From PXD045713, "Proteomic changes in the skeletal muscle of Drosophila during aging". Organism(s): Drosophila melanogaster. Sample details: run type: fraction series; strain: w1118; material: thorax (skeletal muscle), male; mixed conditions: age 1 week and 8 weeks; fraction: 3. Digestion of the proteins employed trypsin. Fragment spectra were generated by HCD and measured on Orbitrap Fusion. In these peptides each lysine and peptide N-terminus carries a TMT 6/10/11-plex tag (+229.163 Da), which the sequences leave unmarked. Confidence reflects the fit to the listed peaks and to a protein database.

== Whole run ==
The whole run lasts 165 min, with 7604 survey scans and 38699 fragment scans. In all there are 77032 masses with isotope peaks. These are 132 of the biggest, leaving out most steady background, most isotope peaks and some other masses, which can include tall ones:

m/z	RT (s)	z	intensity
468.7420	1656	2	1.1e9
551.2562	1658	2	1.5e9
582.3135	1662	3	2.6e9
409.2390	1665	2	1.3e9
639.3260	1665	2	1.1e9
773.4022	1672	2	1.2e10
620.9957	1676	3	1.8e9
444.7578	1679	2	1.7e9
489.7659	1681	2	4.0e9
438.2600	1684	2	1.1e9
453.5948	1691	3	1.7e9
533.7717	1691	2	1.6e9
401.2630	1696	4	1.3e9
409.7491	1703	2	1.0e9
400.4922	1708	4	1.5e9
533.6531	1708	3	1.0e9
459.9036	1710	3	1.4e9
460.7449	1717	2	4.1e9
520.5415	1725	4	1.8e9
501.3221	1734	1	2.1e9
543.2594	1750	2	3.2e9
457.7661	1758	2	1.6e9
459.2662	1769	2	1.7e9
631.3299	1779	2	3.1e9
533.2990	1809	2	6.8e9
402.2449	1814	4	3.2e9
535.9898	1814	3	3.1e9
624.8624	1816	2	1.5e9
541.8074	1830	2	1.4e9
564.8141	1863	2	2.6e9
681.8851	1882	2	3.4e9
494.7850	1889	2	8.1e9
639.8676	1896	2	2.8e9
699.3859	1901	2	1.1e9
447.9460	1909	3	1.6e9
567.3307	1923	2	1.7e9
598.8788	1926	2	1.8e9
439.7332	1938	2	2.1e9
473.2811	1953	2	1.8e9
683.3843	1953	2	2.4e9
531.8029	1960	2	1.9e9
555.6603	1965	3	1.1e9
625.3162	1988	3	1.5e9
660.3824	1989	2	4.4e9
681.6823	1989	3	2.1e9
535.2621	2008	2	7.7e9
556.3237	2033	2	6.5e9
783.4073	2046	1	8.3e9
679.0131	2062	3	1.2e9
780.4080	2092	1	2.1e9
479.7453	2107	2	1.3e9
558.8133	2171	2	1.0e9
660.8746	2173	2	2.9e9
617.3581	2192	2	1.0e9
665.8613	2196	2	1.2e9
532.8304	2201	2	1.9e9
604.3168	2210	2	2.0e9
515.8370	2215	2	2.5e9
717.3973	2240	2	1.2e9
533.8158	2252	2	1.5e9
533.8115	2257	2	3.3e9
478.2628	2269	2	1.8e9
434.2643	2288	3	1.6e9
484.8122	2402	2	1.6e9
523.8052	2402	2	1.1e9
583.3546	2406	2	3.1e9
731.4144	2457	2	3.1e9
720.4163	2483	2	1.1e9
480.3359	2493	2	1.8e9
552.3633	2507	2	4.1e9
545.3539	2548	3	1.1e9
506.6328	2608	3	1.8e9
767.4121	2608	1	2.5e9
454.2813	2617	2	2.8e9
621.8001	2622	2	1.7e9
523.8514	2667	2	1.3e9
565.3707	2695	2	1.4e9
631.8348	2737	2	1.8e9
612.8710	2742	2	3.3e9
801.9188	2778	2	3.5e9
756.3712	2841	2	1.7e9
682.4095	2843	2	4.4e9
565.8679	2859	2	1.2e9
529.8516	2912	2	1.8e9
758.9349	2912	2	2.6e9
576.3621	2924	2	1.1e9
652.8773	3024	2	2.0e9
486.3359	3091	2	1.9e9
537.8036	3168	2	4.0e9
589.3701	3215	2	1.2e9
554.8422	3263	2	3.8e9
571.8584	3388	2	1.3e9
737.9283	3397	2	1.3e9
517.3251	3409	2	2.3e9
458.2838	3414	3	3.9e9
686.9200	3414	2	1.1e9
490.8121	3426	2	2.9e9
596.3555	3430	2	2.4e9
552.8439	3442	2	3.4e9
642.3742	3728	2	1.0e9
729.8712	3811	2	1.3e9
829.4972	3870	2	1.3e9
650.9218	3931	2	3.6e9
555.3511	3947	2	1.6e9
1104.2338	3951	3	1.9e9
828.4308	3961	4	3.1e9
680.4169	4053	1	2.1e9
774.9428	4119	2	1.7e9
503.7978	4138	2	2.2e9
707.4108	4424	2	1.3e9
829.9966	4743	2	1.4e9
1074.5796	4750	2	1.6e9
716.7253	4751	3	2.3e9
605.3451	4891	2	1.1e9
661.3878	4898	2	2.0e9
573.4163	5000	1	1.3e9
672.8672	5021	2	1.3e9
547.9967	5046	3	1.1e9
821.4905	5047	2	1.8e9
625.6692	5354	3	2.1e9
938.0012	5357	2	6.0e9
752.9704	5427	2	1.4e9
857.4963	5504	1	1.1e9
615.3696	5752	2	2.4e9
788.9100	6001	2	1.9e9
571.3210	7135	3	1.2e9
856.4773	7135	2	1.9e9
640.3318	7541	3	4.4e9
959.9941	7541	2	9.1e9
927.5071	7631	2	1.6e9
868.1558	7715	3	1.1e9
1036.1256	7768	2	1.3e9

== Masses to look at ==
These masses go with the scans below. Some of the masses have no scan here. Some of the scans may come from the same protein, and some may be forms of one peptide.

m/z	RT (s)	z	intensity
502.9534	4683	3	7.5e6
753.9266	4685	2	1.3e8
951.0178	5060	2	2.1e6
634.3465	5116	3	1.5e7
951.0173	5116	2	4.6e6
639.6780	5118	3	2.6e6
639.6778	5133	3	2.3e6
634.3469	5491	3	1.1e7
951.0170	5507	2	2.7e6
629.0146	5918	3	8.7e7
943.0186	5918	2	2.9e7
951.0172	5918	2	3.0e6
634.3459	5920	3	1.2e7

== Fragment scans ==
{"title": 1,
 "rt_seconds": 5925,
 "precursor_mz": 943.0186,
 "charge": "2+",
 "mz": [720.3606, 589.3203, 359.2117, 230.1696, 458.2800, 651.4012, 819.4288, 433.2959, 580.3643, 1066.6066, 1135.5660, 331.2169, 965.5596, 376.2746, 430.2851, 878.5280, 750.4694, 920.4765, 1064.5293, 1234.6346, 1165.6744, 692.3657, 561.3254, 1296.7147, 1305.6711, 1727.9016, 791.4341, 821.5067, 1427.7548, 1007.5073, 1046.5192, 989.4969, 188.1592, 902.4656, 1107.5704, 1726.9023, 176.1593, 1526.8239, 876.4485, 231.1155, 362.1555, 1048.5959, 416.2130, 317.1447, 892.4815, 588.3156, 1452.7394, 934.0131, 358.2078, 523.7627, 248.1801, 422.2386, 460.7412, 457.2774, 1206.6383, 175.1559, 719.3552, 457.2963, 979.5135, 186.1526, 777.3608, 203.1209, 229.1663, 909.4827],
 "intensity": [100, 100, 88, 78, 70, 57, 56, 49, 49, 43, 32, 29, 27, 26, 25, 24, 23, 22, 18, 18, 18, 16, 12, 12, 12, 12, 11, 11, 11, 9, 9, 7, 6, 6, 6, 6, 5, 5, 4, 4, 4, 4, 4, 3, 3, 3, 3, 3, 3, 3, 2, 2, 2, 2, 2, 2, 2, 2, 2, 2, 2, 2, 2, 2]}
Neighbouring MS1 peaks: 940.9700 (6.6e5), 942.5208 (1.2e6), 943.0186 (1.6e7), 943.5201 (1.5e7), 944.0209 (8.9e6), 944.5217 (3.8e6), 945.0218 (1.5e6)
Best match: EVMMVTSGAVAFGK, very high
Protein: Delta-1-pyrroline-5-carboxylate synthase (P5CS, Q9VNW6)
What each peak is: {"int. VM-CO": 203.1209, "intact tag": 230.1696, "int. VM": 231.1155, "int. TSGA": 317.1447, "a_1": 331.2169, "b_1": 359.2117, "int. VMM": 362.1555, "y_1": 376.2746, "a_2": 430.2851, "y_2": 433.2959, "b_2": 458.2800, "a_3": 561.3254, "y_3": 580.3643, "b_3": 589.3203, "y_4": 651.4012, "a_4": 692.3657, "b_4": 720.3606, "y_5": 750.4694, "a_5": 791.4341, "b_5": 819.4288, "y_6": 821.5067, "y_7": 878.5280, "a_6": 892.4815, "b_6-H2O": 902.4656, "b_6": 920.4765, "prec-H2O++": 934.0131, "y_8": 965.5596, "a_7": 979.5135, "b_7-H2O": 989.4969, "b_7": 1007.5073, "b_8-H2O": 1046.5192, "y_9-H2O": 1048.5959, "b_8": 1064.5293, "y_9": 1066.6066, "a_9": 1107.5704, "b_9": 1135.5660, "y_10": 1165.6744, "a_10": 1206.6383, "b_10": 1234.6346, "y_11": 1296.7147, "b_11": 1305.6711, "y_12": 1427.7548, "b_12": 1452.7394, "y_13": 1526.8239}

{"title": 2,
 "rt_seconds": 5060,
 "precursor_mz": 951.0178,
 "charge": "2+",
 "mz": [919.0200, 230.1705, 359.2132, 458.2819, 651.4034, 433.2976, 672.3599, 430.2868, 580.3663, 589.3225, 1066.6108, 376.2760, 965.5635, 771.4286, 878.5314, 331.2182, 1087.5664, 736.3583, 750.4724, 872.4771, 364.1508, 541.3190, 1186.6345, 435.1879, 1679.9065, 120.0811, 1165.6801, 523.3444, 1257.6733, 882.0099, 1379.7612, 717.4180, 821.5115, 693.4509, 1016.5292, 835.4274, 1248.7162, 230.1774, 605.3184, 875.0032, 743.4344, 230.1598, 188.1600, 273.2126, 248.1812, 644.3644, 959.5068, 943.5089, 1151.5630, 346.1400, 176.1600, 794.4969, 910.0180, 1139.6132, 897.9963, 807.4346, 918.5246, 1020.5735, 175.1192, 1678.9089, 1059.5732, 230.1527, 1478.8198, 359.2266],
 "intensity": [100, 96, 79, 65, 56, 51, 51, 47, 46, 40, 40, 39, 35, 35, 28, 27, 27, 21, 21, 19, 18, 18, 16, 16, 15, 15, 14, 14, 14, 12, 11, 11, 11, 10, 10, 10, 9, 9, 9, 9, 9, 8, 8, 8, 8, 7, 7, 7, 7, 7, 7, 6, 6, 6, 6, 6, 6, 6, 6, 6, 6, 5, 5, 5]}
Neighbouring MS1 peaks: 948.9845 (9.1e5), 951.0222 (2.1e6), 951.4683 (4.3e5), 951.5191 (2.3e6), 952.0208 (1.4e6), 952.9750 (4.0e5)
Compared with scan 1, this peptide measures about 16.00 Da heavier. Shared peaks include that scan's y_3, y_4, y_5, y_6, y_7, y_8, y_9 and y_10. Shifted by that mass: that scan's b_4 to 736.3583, b_5 to 835.4274, b_9 to 1151.5630.
Best match: EVMM[Oxidation]VTSGAVAFGK, high; alternatively EVM[Oxidation]MVTSGAVAFGK, very low
Protein: Delta-1-pyrroline-5-carboxylate synthase (P5CS, Q9VNW6)
What each peak is, assuming the first: {"immonium F": 120.0811, "intact tag": 230.1705, "a_1": 331.2182, "b_1": 359.2132, "y_1": 376.2760, "a_2": 430.2868, "y_2": 433.2976, "int. M[Oxidation]VTS": 435.1879, "b_2": 458.2819, "y_3": 580.3663, "b_3": 589.3225, "y_4": 651.4034, "b_4-CH4SO": 672.3599, "b_4": 736.3583, "y_5": 750.4724, "b_5-CH4SO": 771.4286, "a_5": 807.4346, "y_6": 821.5115, "b_5": 835.4274, "b_6-CH4SO": 872.4771, "y_7": 878.5314, "prec-CH4SO++": 919.0200, "b_7-CH4SO": 959.5068, "y_8": 965.5635, "b_8-CH4SO": 1016.5292, "y_9": 1066.6108, "b_9-CH4SO": 1087.5664, "b_9": 1151.5630, "y_10": 1165.6801, "b_10-CH4SO": 1186.6345, "y_11-CH4SO": 1248.7162, "b_11-CH4SO": 1257.6733, "y_12-CH4SO": 1379.7612, "y_13-CH4SO": 1478.8198}

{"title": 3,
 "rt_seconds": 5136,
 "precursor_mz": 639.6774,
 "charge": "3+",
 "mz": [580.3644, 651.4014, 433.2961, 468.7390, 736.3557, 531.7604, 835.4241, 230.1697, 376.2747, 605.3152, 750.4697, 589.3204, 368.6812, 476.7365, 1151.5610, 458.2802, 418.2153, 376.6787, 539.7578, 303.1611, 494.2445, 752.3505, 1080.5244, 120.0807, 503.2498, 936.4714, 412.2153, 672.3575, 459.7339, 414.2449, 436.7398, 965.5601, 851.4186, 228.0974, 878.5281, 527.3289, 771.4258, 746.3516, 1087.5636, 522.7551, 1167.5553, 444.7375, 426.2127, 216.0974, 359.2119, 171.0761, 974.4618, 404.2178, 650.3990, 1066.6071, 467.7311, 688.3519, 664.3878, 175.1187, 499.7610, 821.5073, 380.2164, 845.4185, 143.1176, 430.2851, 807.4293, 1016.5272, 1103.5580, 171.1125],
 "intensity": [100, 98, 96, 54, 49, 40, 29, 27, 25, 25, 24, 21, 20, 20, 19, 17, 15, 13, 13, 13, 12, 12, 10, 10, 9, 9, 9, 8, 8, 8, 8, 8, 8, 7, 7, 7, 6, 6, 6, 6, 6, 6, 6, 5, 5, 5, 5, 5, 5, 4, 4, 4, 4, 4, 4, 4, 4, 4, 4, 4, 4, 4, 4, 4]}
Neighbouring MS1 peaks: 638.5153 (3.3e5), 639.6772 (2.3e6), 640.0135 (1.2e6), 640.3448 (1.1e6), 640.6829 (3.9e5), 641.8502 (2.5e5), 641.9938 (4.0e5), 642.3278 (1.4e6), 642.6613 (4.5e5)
Compared with scan 2, the neutral mass is about 15.99 Da heavier. Shared peaks include that scan's y_2, y_3, y_4, y_5, y_6, y_7, y_8 and y_9. Moved by the same mass: that scan's b_3 to 605.3152, b_4 to 752.3505, b_5 to 851.4186, b_9 to 1167.5553.
Best match: EVM[Oxidation]M[Oxidation]VTSGAVAFGK, very high
Protein: Delta-1-pyrroline-5-carboxylate synthase (P5CS, Q9VNW6)
What each peak is: {"immonium F": 120.0807, "int. AV-CO": 143.1176, "int. AV": 171.1125, "int. SGA": 216.0974, "intact tag": 230.1697, "b_1": 359.2119, "y_1": 376.2747, "a_2": 430.2851, "y_2": 433.2961, "b_2": 458.2802, "y_3": 580.3644, "b_3": 605.3152, "y_4": 651.4014, "b_4-CH4SO": 688.3519, "y_5": 750.4697, "b_4": 752.3505, "y_6": 821.5073, "b_5": 851.4186, "y_7": 878.5281, "y_8": 965.5601, "y_9": 1066.6071, "b_9-CH4SO": 1103.5580, "b_9": 1167.5553}

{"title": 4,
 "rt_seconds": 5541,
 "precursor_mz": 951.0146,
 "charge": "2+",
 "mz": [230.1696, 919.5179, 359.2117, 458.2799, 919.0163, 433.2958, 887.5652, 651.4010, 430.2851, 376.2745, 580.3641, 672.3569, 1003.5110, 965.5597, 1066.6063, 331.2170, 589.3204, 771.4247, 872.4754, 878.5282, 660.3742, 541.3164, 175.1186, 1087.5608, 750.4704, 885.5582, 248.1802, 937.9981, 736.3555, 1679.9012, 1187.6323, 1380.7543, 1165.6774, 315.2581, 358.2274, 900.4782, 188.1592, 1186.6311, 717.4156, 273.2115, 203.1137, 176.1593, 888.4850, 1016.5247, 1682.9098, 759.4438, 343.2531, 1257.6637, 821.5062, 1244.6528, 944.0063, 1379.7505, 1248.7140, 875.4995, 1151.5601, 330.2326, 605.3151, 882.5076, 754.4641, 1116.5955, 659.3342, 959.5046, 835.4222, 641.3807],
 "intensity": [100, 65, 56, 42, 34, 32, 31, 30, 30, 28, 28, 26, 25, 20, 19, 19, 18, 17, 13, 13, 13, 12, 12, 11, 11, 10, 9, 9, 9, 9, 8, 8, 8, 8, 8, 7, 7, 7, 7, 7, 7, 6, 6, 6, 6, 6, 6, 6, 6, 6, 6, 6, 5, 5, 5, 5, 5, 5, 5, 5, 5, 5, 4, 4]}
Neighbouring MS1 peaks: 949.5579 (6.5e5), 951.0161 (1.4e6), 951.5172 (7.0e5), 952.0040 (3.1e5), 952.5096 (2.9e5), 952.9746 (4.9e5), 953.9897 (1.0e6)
The same precursor as scan 2, but 8 min later. The peaks in common include that scan's y_3, y_4, y_5, y_6, y_7, y_8, y_9 and y_10.
Best match: EVMM[Oxidation]VTSGAVAFGK, high; alternatively EVM[Oxidation]MVTSGAVAFGK, very low
Protein: Delta-1-pyrroline-5-carboxylate synthase (P5CS, Q9VNW6)
What each peak is, assuming the first: {"intact tag": 230.1696, "a_1": 331.2170, "b_1": 359.2117, "y_1": 376.2745, "a_2": 430.2851, "y_2": 433.2958, "b_2": 458.2799, "y_3": 580.3641, "b_3": 589.3204, "y_4": 651.4010, "b_4-CH4SO": 672.3569, "b_4": 736.3555, "y_5": 750.4704, "b_5-CH4SO": 771.4247, "y_6": 821.5062, "b_5": 835.4222, "b_6-CH4SO": 872.4754, "y_7": 878.5282, "prec-CH4SO++": 919.0163, "prec-CH4SO++ isotope": 919.5179, "b_7-CH4SO": 959.5046, "y_8": 965.5597, "b_8-CH4SO": 1016.5247, "y_9": 1066.6063, "b_9-CH4SO": 1087.5608, "b_9": 1151.5601, "y_10": 1165.6774, "b_10-CH4SO": 1186.6311, "b_10-CH4SO isotope": 1187.6323, "y_11-CH4SO": 1248.7140, "b_11-CH4SO": 1257.6637, "y_12-CH4SO": 1379.7505, "y_12-CH4SO isotope": 1380.7543}

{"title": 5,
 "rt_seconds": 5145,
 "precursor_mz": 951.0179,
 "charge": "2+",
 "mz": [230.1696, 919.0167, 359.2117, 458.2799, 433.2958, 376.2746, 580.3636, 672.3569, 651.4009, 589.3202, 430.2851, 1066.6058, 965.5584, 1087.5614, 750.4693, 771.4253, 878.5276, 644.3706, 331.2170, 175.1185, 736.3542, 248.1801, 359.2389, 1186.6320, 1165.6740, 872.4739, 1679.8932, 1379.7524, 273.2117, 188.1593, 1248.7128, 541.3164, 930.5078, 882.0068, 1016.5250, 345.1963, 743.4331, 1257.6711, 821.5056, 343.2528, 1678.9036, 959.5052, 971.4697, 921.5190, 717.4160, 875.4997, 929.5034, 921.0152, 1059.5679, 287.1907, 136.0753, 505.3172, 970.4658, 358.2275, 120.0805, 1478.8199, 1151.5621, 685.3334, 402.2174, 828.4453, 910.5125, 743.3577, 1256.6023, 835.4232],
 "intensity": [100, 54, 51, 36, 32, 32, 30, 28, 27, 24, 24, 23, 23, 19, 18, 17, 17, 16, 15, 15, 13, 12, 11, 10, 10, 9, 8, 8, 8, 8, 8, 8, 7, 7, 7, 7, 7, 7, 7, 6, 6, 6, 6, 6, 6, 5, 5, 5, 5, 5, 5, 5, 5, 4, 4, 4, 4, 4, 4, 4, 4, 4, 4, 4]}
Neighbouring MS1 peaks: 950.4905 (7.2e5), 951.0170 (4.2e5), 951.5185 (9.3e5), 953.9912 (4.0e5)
The same precursor as scan 2. Shared peaks include that scan's y_3, y_4, y_5, y_6, y_7, y_8, y_9 and y_10.
Best match: EVMM[Oxidation]VTSGAVAFGK, very high
Protein: Delta-1-pyrroline-5-carboxylate synthase (P5CS, Q9VNW6)
What each peak is: {"immonium F": 120.0805, "intact tag": 230.1696, "a_1": 331.2170, "b_1": 359.2117, "y_1": 376.2746, "a_2": 430.2851, "y_2": 433.2958, "b_2": 458.2799, "y_3": 580.3636, "b_3": 589.3202, "y_4": 651.4009, "b_4-CH4SO": 672.3569, "b_4": 736.3542, "y_5": 750.4693, "b_5-CH4SO": 771.4253, "y_6": 821.5056, "b_5": 835.4232, "b_6-CH4SO": 872.4739, "y_7": 878.5276, "prec-CH4SO++": 919.0167, "b_7-CH4SO": 959.5052, "y_8": 965.5584, "b_8-CH4SO": 1016.5250, "y_9": 1066.6058, "b_9-CH4SO": 1087.5614, "b_9": 1151.5621, "y_10": 1165.6740, "b_10-CH4SO": 1186.6320, "y_11-CH4SO": 1248.7128, "b_11-CH4SO": 1257.6711, "y_12-CH4SO": 1379.7524, "y_13-CH4SO": 1478.8199}

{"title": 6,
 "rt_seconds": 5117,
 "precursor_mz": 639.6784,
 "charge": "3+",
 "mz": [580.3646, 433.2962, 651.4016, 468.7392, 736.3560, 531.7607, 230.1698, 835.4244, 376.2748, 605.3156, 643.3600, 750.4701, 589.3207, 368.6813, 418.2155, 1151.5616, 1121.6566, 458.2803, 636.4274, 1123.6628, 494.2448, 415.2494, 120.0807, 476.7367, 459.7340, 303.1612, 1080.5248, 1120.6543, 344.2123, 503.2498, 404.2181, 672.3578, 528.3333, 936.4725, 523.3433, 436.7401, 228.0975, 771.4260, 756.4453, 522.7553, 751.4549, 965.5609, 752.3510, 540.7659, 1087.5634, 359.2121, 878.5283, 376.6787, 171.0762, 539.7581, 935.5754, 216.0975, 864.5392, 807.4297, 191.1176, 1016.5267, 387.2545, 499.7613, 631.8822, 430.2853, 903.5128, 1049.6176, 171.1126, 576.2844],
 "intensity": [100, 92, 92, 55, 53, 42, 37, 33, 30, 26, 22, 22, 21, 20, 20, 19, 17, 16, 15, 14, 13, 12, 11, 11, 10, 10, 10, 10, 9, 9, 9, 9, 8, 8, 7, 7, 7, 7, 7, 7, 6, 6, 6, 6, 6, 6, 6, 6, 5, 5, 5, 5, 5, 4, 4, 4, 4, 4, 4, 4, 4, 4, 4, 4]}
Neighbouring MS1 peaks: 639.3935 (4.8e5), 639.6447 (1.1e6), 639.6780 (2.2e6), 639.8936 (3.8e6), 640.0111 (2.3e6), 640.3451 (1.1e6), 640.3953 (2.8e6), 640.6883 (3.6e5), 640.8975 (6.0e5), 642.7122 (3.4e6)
The same precursor as scan 3 and at about the same time. The peaks in common include scan 3's b_4, y_1, y_2, y_3, y_4, y_5, y_7 and y_8.
Best match: EVM[Oxidation]M[Oxidation]VTSGAVAFGK, very high
Protein: Delta-1-pyrroline-5-carboxylate synthase (P5CS, Q9VNW6)
What each peak is: {"immonium F": 120.0807, "int. SGA": 216.0975, "intact tag": 230.1698, "b_1": 359.2121, "y_1": 376.2748, "a_2": 430.2853, "y_2": 433.2962, "b_2": 458.2803, "y_3": 580.3646, "b_3": 605.3156, "y_4": 651.4016, "y_5": 750.4701, "b_4": 752.3510, "y_7": 878.5283, "y_8": 965.5609}

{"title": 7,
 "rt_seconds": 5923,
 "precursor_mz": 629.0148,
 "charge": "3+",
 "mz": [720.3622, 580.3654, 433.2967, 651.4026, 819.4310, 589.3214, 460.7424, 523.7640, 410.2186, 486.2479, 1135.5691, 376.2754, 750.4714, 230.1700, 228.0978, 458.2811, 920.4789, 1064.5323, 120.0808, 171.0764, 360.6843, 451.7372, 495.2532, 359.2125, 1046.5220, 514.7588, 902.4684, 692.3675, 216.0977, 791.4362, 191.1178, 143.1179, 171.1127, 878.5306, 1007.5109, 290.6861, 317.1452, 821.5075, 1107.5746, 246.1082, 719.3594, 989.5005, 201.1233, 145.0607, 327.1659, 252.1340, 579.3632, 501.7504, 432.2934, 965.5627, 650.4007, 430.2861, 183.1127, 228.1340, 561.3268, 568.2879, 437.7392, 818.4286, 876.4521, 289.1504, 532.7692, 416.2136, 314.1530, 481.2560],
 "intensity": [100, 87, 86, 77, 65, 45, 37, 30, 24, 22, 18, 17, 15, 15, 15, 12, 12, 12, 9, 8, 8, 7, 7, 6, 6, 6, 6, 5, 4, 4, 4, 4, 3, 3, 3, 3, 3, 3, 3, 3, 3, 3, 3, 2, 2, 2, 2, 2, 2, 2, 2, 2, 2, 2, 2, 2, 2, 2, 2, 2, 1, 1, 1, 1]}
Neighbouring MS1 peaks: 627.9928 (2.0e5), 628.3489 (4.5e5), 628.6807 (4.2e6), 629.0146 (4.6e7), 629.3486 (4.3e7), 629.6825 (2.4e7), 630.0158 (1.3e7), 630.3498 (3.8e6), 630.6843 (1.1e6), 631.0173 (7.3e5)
The same neutral mass as scan 1, at another charge and at about the same time. Shared peaks include that scan's y_1, y_2, y_3, y_4, y_5, y_6, y_7 and y_8.
Best match: EVMMVTSGAVAFGK, very high
Protein: Delta-1-pyrroline-5-carboxylate synthase (P5CS, Q9VNW6)
What each peak is: {"immonium F": 120.0808, "int. AV-CO": 143.1179, "int. SG": 145.0607, "int. AV": 171.1127, "int. VT-H2O": 183.1127, "int. VT": 201.1233, "int. SGA": 216.0977, "int. TSG-H2O": 228.0978, "int. GAV": 228.1340, "intact tag": 230.1700, "int. TSG": 246.1082, "y_3++": 290.6861, "int. TSGA": 317.1452, "b_1": 359.2125, "y_1": 376.2754, "a_2": 430.2861, "y_2": 433.2967, "b_2": 458.2811, "a_3": 561.3268, "y_3": 580.3654, "b_3": 589.3214, "y_4": 651.4026, "a_4": 692.3675, "b_4": 720.3622, "y_5": 750.4714, "a_5": 791.4362, "b_5": 819.4310, "y_6": 821.5075, "y_7": 878.5306, "b_6-H2O": 902.4684, "b_6": 920.4789, "y_8": 965.5627, "b_7-H2O": 989.5005, "b_7": 1007.5109, "b_8-H2O": 1046.5220, "b_8": 1064.5323, "a_9": 1107.5746, "b_9": 1135.5691}

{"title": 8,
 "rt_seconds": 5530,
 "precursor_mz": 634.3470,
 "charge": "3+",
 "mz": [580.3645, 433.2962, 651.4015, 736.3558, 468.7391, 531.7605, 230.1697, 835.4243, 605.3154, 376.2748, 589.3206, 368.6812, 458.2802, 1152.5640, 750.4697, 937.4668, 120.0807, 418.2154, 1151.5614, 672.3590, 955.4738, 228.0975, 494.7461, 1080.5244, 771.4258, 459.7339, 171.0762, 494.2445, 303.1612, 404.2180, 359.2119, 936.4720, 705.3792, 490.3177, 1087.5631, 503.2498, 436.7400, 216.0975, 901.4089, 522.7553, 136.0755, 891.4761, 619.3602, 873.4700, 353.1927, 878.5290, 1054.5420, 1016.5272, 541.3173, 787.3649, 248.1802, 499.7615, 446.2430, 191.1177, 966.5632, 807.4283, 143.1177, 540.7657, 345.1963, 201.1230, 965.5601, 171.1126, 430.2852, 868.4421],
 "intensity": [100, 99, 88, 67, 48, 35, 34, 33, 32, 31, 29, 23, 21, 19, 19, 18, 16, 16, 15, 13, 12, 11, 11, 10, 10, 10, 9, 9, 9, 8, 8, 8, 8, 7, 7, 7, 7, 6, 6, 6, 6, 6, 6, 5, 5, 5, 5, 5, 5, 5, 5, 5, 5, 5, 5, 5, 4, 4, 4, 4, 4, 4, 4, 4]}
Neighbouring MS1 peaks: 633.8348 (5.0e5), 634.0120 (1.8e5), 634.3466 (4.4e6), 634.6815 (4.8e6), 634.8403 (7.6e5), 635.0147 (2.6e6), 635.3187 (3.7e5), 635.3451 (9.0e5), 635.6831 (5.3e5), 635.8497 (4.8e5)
Same neutral mass as scan 2, in a different charge state, but 8 min later. A modification may sit on another residue here, which would move the fragments between the two sites. Shared peaks include scan 2's b_9, y_1, y_2, y_3, y_4, y_5, y_7 and y_8.
Best match: EVM[Oxidation]MVTSGAVAFGK, moderate; alternatively EVMM[Oxidation]VTSGAVAFGK, very low
Protein: Delta-1-pyrroline-5-carboxylate synthase (P5CS, Q9VNW6)
What each peak is, assuming the first: {"immonium F": 120.0807, "int. AV-CO": 143.1177, "int. AV": 171.1126, "int. VT": 201.1230, "int. SGA": 216.0975, "intact tag": 230.1697, "b_1": 359.2119, "y_1": 376.2748, "a_2": 430.2852, "y_2": 433.2962, "b_2": 458.2802, "b_3-CH4SO": 541.3173, "y_3": 580.3645, "b_3": 605.3154, "y_4": 651.4015, "b_4-CH4SO": 672.3590, "b_4": 736.3558, "y_5": 750.4697, "b_5-CH4SO": 771.4258, "a_5": 807.4283, "b_5": 835.4243, "y_7": 878.5290, "b_6": 936.4720, "y_8": 965.5601, "y_8 isotope": 966.5632, "b_8-CH4SO": 1016.5272, "b_8": 1080.5244, "b_9-CH4SO": 1087.5631, "b_9": 1151.5614, "b_9 isotope": 1152.5640}

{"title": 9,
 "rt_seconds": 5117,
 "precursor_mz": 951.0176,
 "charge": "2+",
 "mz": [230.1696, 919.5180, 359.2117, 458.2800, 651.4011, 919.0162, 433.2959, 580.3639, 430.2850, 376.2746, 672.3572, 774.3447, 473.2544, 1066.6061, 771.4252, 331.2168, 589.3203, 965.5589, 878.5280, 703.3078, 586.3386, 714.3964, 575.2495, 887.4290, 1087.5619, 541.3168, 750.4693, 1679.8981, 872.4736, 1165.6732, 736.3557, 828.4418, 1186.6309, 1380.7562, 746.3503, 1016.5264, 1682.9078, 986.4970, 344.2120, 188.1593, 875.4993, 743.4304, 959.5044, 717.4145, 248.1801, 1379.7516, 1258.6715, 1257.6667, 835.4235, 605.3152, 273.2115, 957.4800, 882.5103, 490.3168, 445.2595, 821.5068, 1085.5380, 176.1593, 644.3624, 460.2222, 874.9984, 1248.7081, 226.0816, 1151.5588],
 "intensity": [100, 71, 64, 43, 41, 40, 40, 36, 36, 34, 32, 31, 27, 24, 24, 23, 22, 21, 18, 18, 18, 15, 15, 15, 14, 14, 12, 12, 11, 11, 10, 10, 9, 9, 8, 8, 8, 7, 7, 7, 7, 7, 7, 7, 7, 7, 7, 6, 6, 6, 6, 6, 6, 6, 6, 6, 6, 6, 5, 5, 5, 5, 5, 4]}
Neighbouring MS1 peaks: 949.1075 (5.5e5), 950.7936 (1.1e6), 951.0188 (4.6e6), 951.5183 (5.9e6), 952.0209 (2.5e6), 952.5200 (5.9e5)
The same precursor as scan 2. The peaks in common include scan 2's y_3, y_4, y_5, y_6, y_7, y_8, y_9 and y_10.
Best match: EVMM[Oxidation]VTSGAVAFGK, high; alternatively EVM[Oxidation]MVTSGAVAFGK, very low
Protein: Delta-1-pyrroline-5-carboxylate synthase (P5CS, Q9VNW6)
What each peak is, assuming the first: {"intact tag": 230.1696, "a_1": 331.2168, "b_1": 359.2117, "y_1": 376.2746, "a_2": 430.2850, "y_2": 433.2959, "b_2": 458.2800, "y_3": 580.3639, "b_3": 589.3203, "y_4": 651.4011, "b_4-CH4SO": 672.3572, "b_4": 736.3557, "y_5": 750.4693, "b_5-CH4SO": 771.4252, "y_6": 821.5068, "b_5": 835.4235, "b_6-CH4SO": 872.4736, "y_7": 878.5280, "prec-CH4SO++": 919.0162, "prec-CH4SO++ isotope": 919.5180, "b_7-CH4SO": 959.5044, "y_8": 965.5589, "b_8-CH4SO": 1016.5264, "y_9": 1066.6061, "b_9-CH4SO": 1087.5619, "b_9": 1151.5588, "y_10": 1165.6732, "b_10-CH4SO": 1186.6309, "y_11-CH4SO": 1248.7081, "b_11-CH4SO": 1257.6667, "b_11-CH4SO isotope": 1258.6715, "y_12-CH4SO": 1379.7516, "y_12-CH4SO isotope": 1380.7562}

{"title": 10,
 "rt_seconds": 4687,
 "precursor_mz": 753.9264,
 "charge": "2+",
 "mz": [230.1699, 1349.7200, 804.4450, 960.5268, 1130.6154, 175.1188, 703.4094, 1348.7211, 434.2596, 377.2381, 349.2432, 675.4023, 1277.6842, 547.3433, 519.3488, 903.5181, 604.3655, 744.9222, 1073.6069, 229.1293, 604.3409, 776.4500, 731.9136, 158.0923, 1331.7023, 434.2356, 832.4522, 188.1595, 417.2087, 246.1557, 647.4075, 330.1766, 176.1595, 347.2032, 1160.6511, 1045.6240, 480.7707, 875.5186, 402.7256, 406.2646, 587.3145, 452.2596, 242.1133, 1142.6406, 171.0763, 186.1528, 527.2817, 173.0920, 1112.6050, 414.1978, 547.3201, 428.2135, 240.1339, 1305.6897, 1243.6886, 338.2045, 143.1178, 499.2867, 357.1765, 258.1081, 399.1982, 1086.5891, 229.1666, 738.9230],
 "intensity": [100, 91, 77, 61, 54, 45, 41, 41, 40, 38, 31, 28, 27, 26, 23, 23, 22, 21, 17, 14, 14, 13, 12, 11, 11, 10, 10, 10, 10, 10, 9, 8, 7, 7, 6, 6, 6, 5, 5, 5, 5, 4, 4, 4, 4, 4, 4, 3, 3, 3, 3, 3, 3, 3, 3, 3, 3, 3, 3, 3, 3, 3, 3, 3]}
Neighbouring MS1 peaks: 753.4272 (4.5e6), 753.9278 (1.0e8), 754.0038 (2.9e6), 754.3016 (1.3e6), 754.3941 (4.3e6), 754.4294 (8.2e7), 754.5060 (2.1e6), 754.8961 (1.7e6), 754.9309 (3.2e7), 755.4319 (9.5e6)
Best match: FGLGAEVGISTAR, very high
Protein: Delta-1-pyrroline-5-carboxylate synthase (P5CS, Q9VNW6)
What each peak is: {"y_1-NH3": 158.0923, "int. TA": 173.0920, "y_1": 175.1188, "y_2-NH3": 229.1293, "intact tag": 230.1699, "y_2": 246.1557, "int. GAE": 258.1081, "y_3-NH3": 330.1766, "y_3": 347.2032, "a_1": 349.2432, "int. GAEV": 357.1765, "b_1": 377.2381, "a_2": 406.2646, "y_4-NH3": 417.2087, "y_4": 434.2356, "b_2": 434.2596, "a_3": 519.3488, "y_5": 547.3201, "b_3": 547.3433, "y_6-NH3": 587.3145, "y_6": 604.3409, "b_4": 604.3655, "a_5": 647.4075, "b_5": 675.4023, "y_7": 703.4094, "prec-H2O++": 744.9222, "a_6": 776.4500, "b_6": 804.4450, "y_8": 832.4522, "a_7": 875.5186, "b_7": 903.5181, "b_8": 960.5268, "y_12-H2O": 1112.6050, "y_12": 1130.6154, "b_10-H2O": 1142.6406, "b_10": 1160.6511, "b_11-H2O": 1243.6886}

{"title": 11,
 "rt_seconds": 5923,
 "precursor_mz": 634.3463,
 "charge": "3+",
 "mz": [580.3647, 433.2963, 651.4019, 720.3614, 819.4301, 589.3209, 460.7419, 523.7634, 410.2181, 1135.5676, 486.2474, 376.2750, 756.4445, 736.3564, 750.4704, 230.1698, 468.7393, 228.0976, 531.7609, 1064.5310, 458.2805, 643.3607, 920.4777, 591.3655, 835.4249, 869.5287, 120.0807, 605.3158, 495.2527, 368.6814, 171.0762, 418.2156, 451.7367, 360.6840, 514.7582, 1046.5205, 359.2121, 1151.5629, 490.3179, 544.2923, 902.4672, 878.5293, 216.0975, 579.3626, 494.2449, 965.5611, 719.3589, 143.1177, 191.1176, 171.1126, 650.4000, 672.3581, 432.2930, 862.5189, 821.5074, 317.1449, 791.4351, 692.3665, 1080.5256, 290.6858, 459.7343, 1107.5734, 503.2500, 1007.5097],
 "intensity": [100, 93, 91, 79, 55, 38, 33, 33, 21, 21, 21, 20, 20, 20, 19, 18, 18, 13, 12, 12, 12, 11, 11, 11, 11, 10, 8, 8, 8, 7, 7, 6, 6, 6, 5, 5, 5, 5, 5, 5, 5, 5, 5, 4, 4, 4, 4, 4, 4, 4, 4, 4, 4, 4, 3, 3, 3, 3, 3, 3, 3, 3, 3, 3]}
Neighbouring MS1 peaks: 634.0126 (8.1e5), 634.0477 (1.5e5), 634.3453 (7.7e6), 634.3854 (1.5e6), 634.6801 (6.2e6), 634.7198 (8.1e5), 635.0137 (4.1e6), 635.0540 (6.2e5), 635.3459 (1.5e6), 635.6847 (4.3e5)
The same neutral mass as scan 4, in a different charge state, but 6 min later. The peaks in common include that scan's y_1, y_2, y_3, y_4, y_5, y_6, y_7 and y_8.
Best match: EVMM[Oxidation]VTSGAVAFGK, high; alternatively EVM[Oxidation]MVTSGAVAFGK, very low
Protein: Delta-1-pyrroline-5-carboxylate synthase (P5CS, Q9VNW6)
What each peak is, assuming the first: {"immonium F": 120.0807, "int. AV-CO": 143.1177, "int. AV": 171.1126, "int. SGA": 216.0975, "intact tag": 230.1698, "y_3++": 290.6858, "int. TSGA": 317.1449, "b_1": 359.2121, "y_1": 376.2750, "y_2": 433.2963, "b_2": 458.2805, "y_3": 580.3647, "b_3": 589.3209, "y_4": 651.4019, "b_4-CH4SO": 672.3581, "b_4": 736.3564, "y_5": 750.4704, "y_6": 821.5074, "b_5": 835.4249, "y_7": 878.5293, "y_8": 965.5611, "b_8": 1080.5256, "b_9": 1151.5629}
Likely also present: QADVIIVAGTLTNK/3 at m/z 634.39, with y_2 490.3179, b_3 544.2923, y_3 591.3655, b_4 643.3607, b_5 756.4445, y_6 862.5189, b_6 869.5287

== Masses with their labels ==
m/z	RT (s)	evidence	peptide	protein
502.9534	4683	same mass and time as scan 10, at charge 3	FGLGAEVGISTAR	P5CS
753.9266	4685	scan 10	FGLGAEVGISTAR	P5CS
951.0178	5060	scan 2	EVMM[Oxidation]VTSGAVAFGK (site uncertain)	P5CS
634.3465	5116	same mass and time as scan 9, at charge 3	EVMM[Oxidation]VTSGAVAFGK (site uncertain)	P5CS
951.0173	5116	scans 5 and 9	EVMM[Oxidation]VTSGAVAFGK	P5CS
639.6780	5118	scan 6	EVM[Oxidation]M[Oxidation]VTSGAVAFGK	P5CS
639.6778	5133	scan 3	EVM[Oxidation]M[Oxidation]VTSGAVAFGK	P5CS
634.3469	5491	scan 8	EVM[Oxidation]MVTSGAVAFGK (site uncertain)	P5CS
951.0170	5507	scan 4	EVMM[Oxidation]VTSGAVAFGK (site uncertain)	P5CS
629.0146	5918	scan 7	EVMMVTSGAVAFGK	P5CS
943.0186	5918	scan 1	EVMMVTSGAVAFGK	P5CS
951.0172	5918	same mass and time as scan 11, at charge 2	EVMM[Oxidation]VTSGAVAFGK (site uncertain)	P5CS
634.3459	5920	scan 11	EVMM[Oxidation]VTSGAVAFGK (site uncertain)	P5CS

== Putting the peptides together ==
- Scans 1, 2, 3, 4, 5, 6, 7, 8, 9, 10 and 11: 2 peptides of Delta-1-pyrroline-5-carboxylate synthase (P5CS, Q9VNW6). These scans cover residues 97-110 and 719-731 of its 776 residues.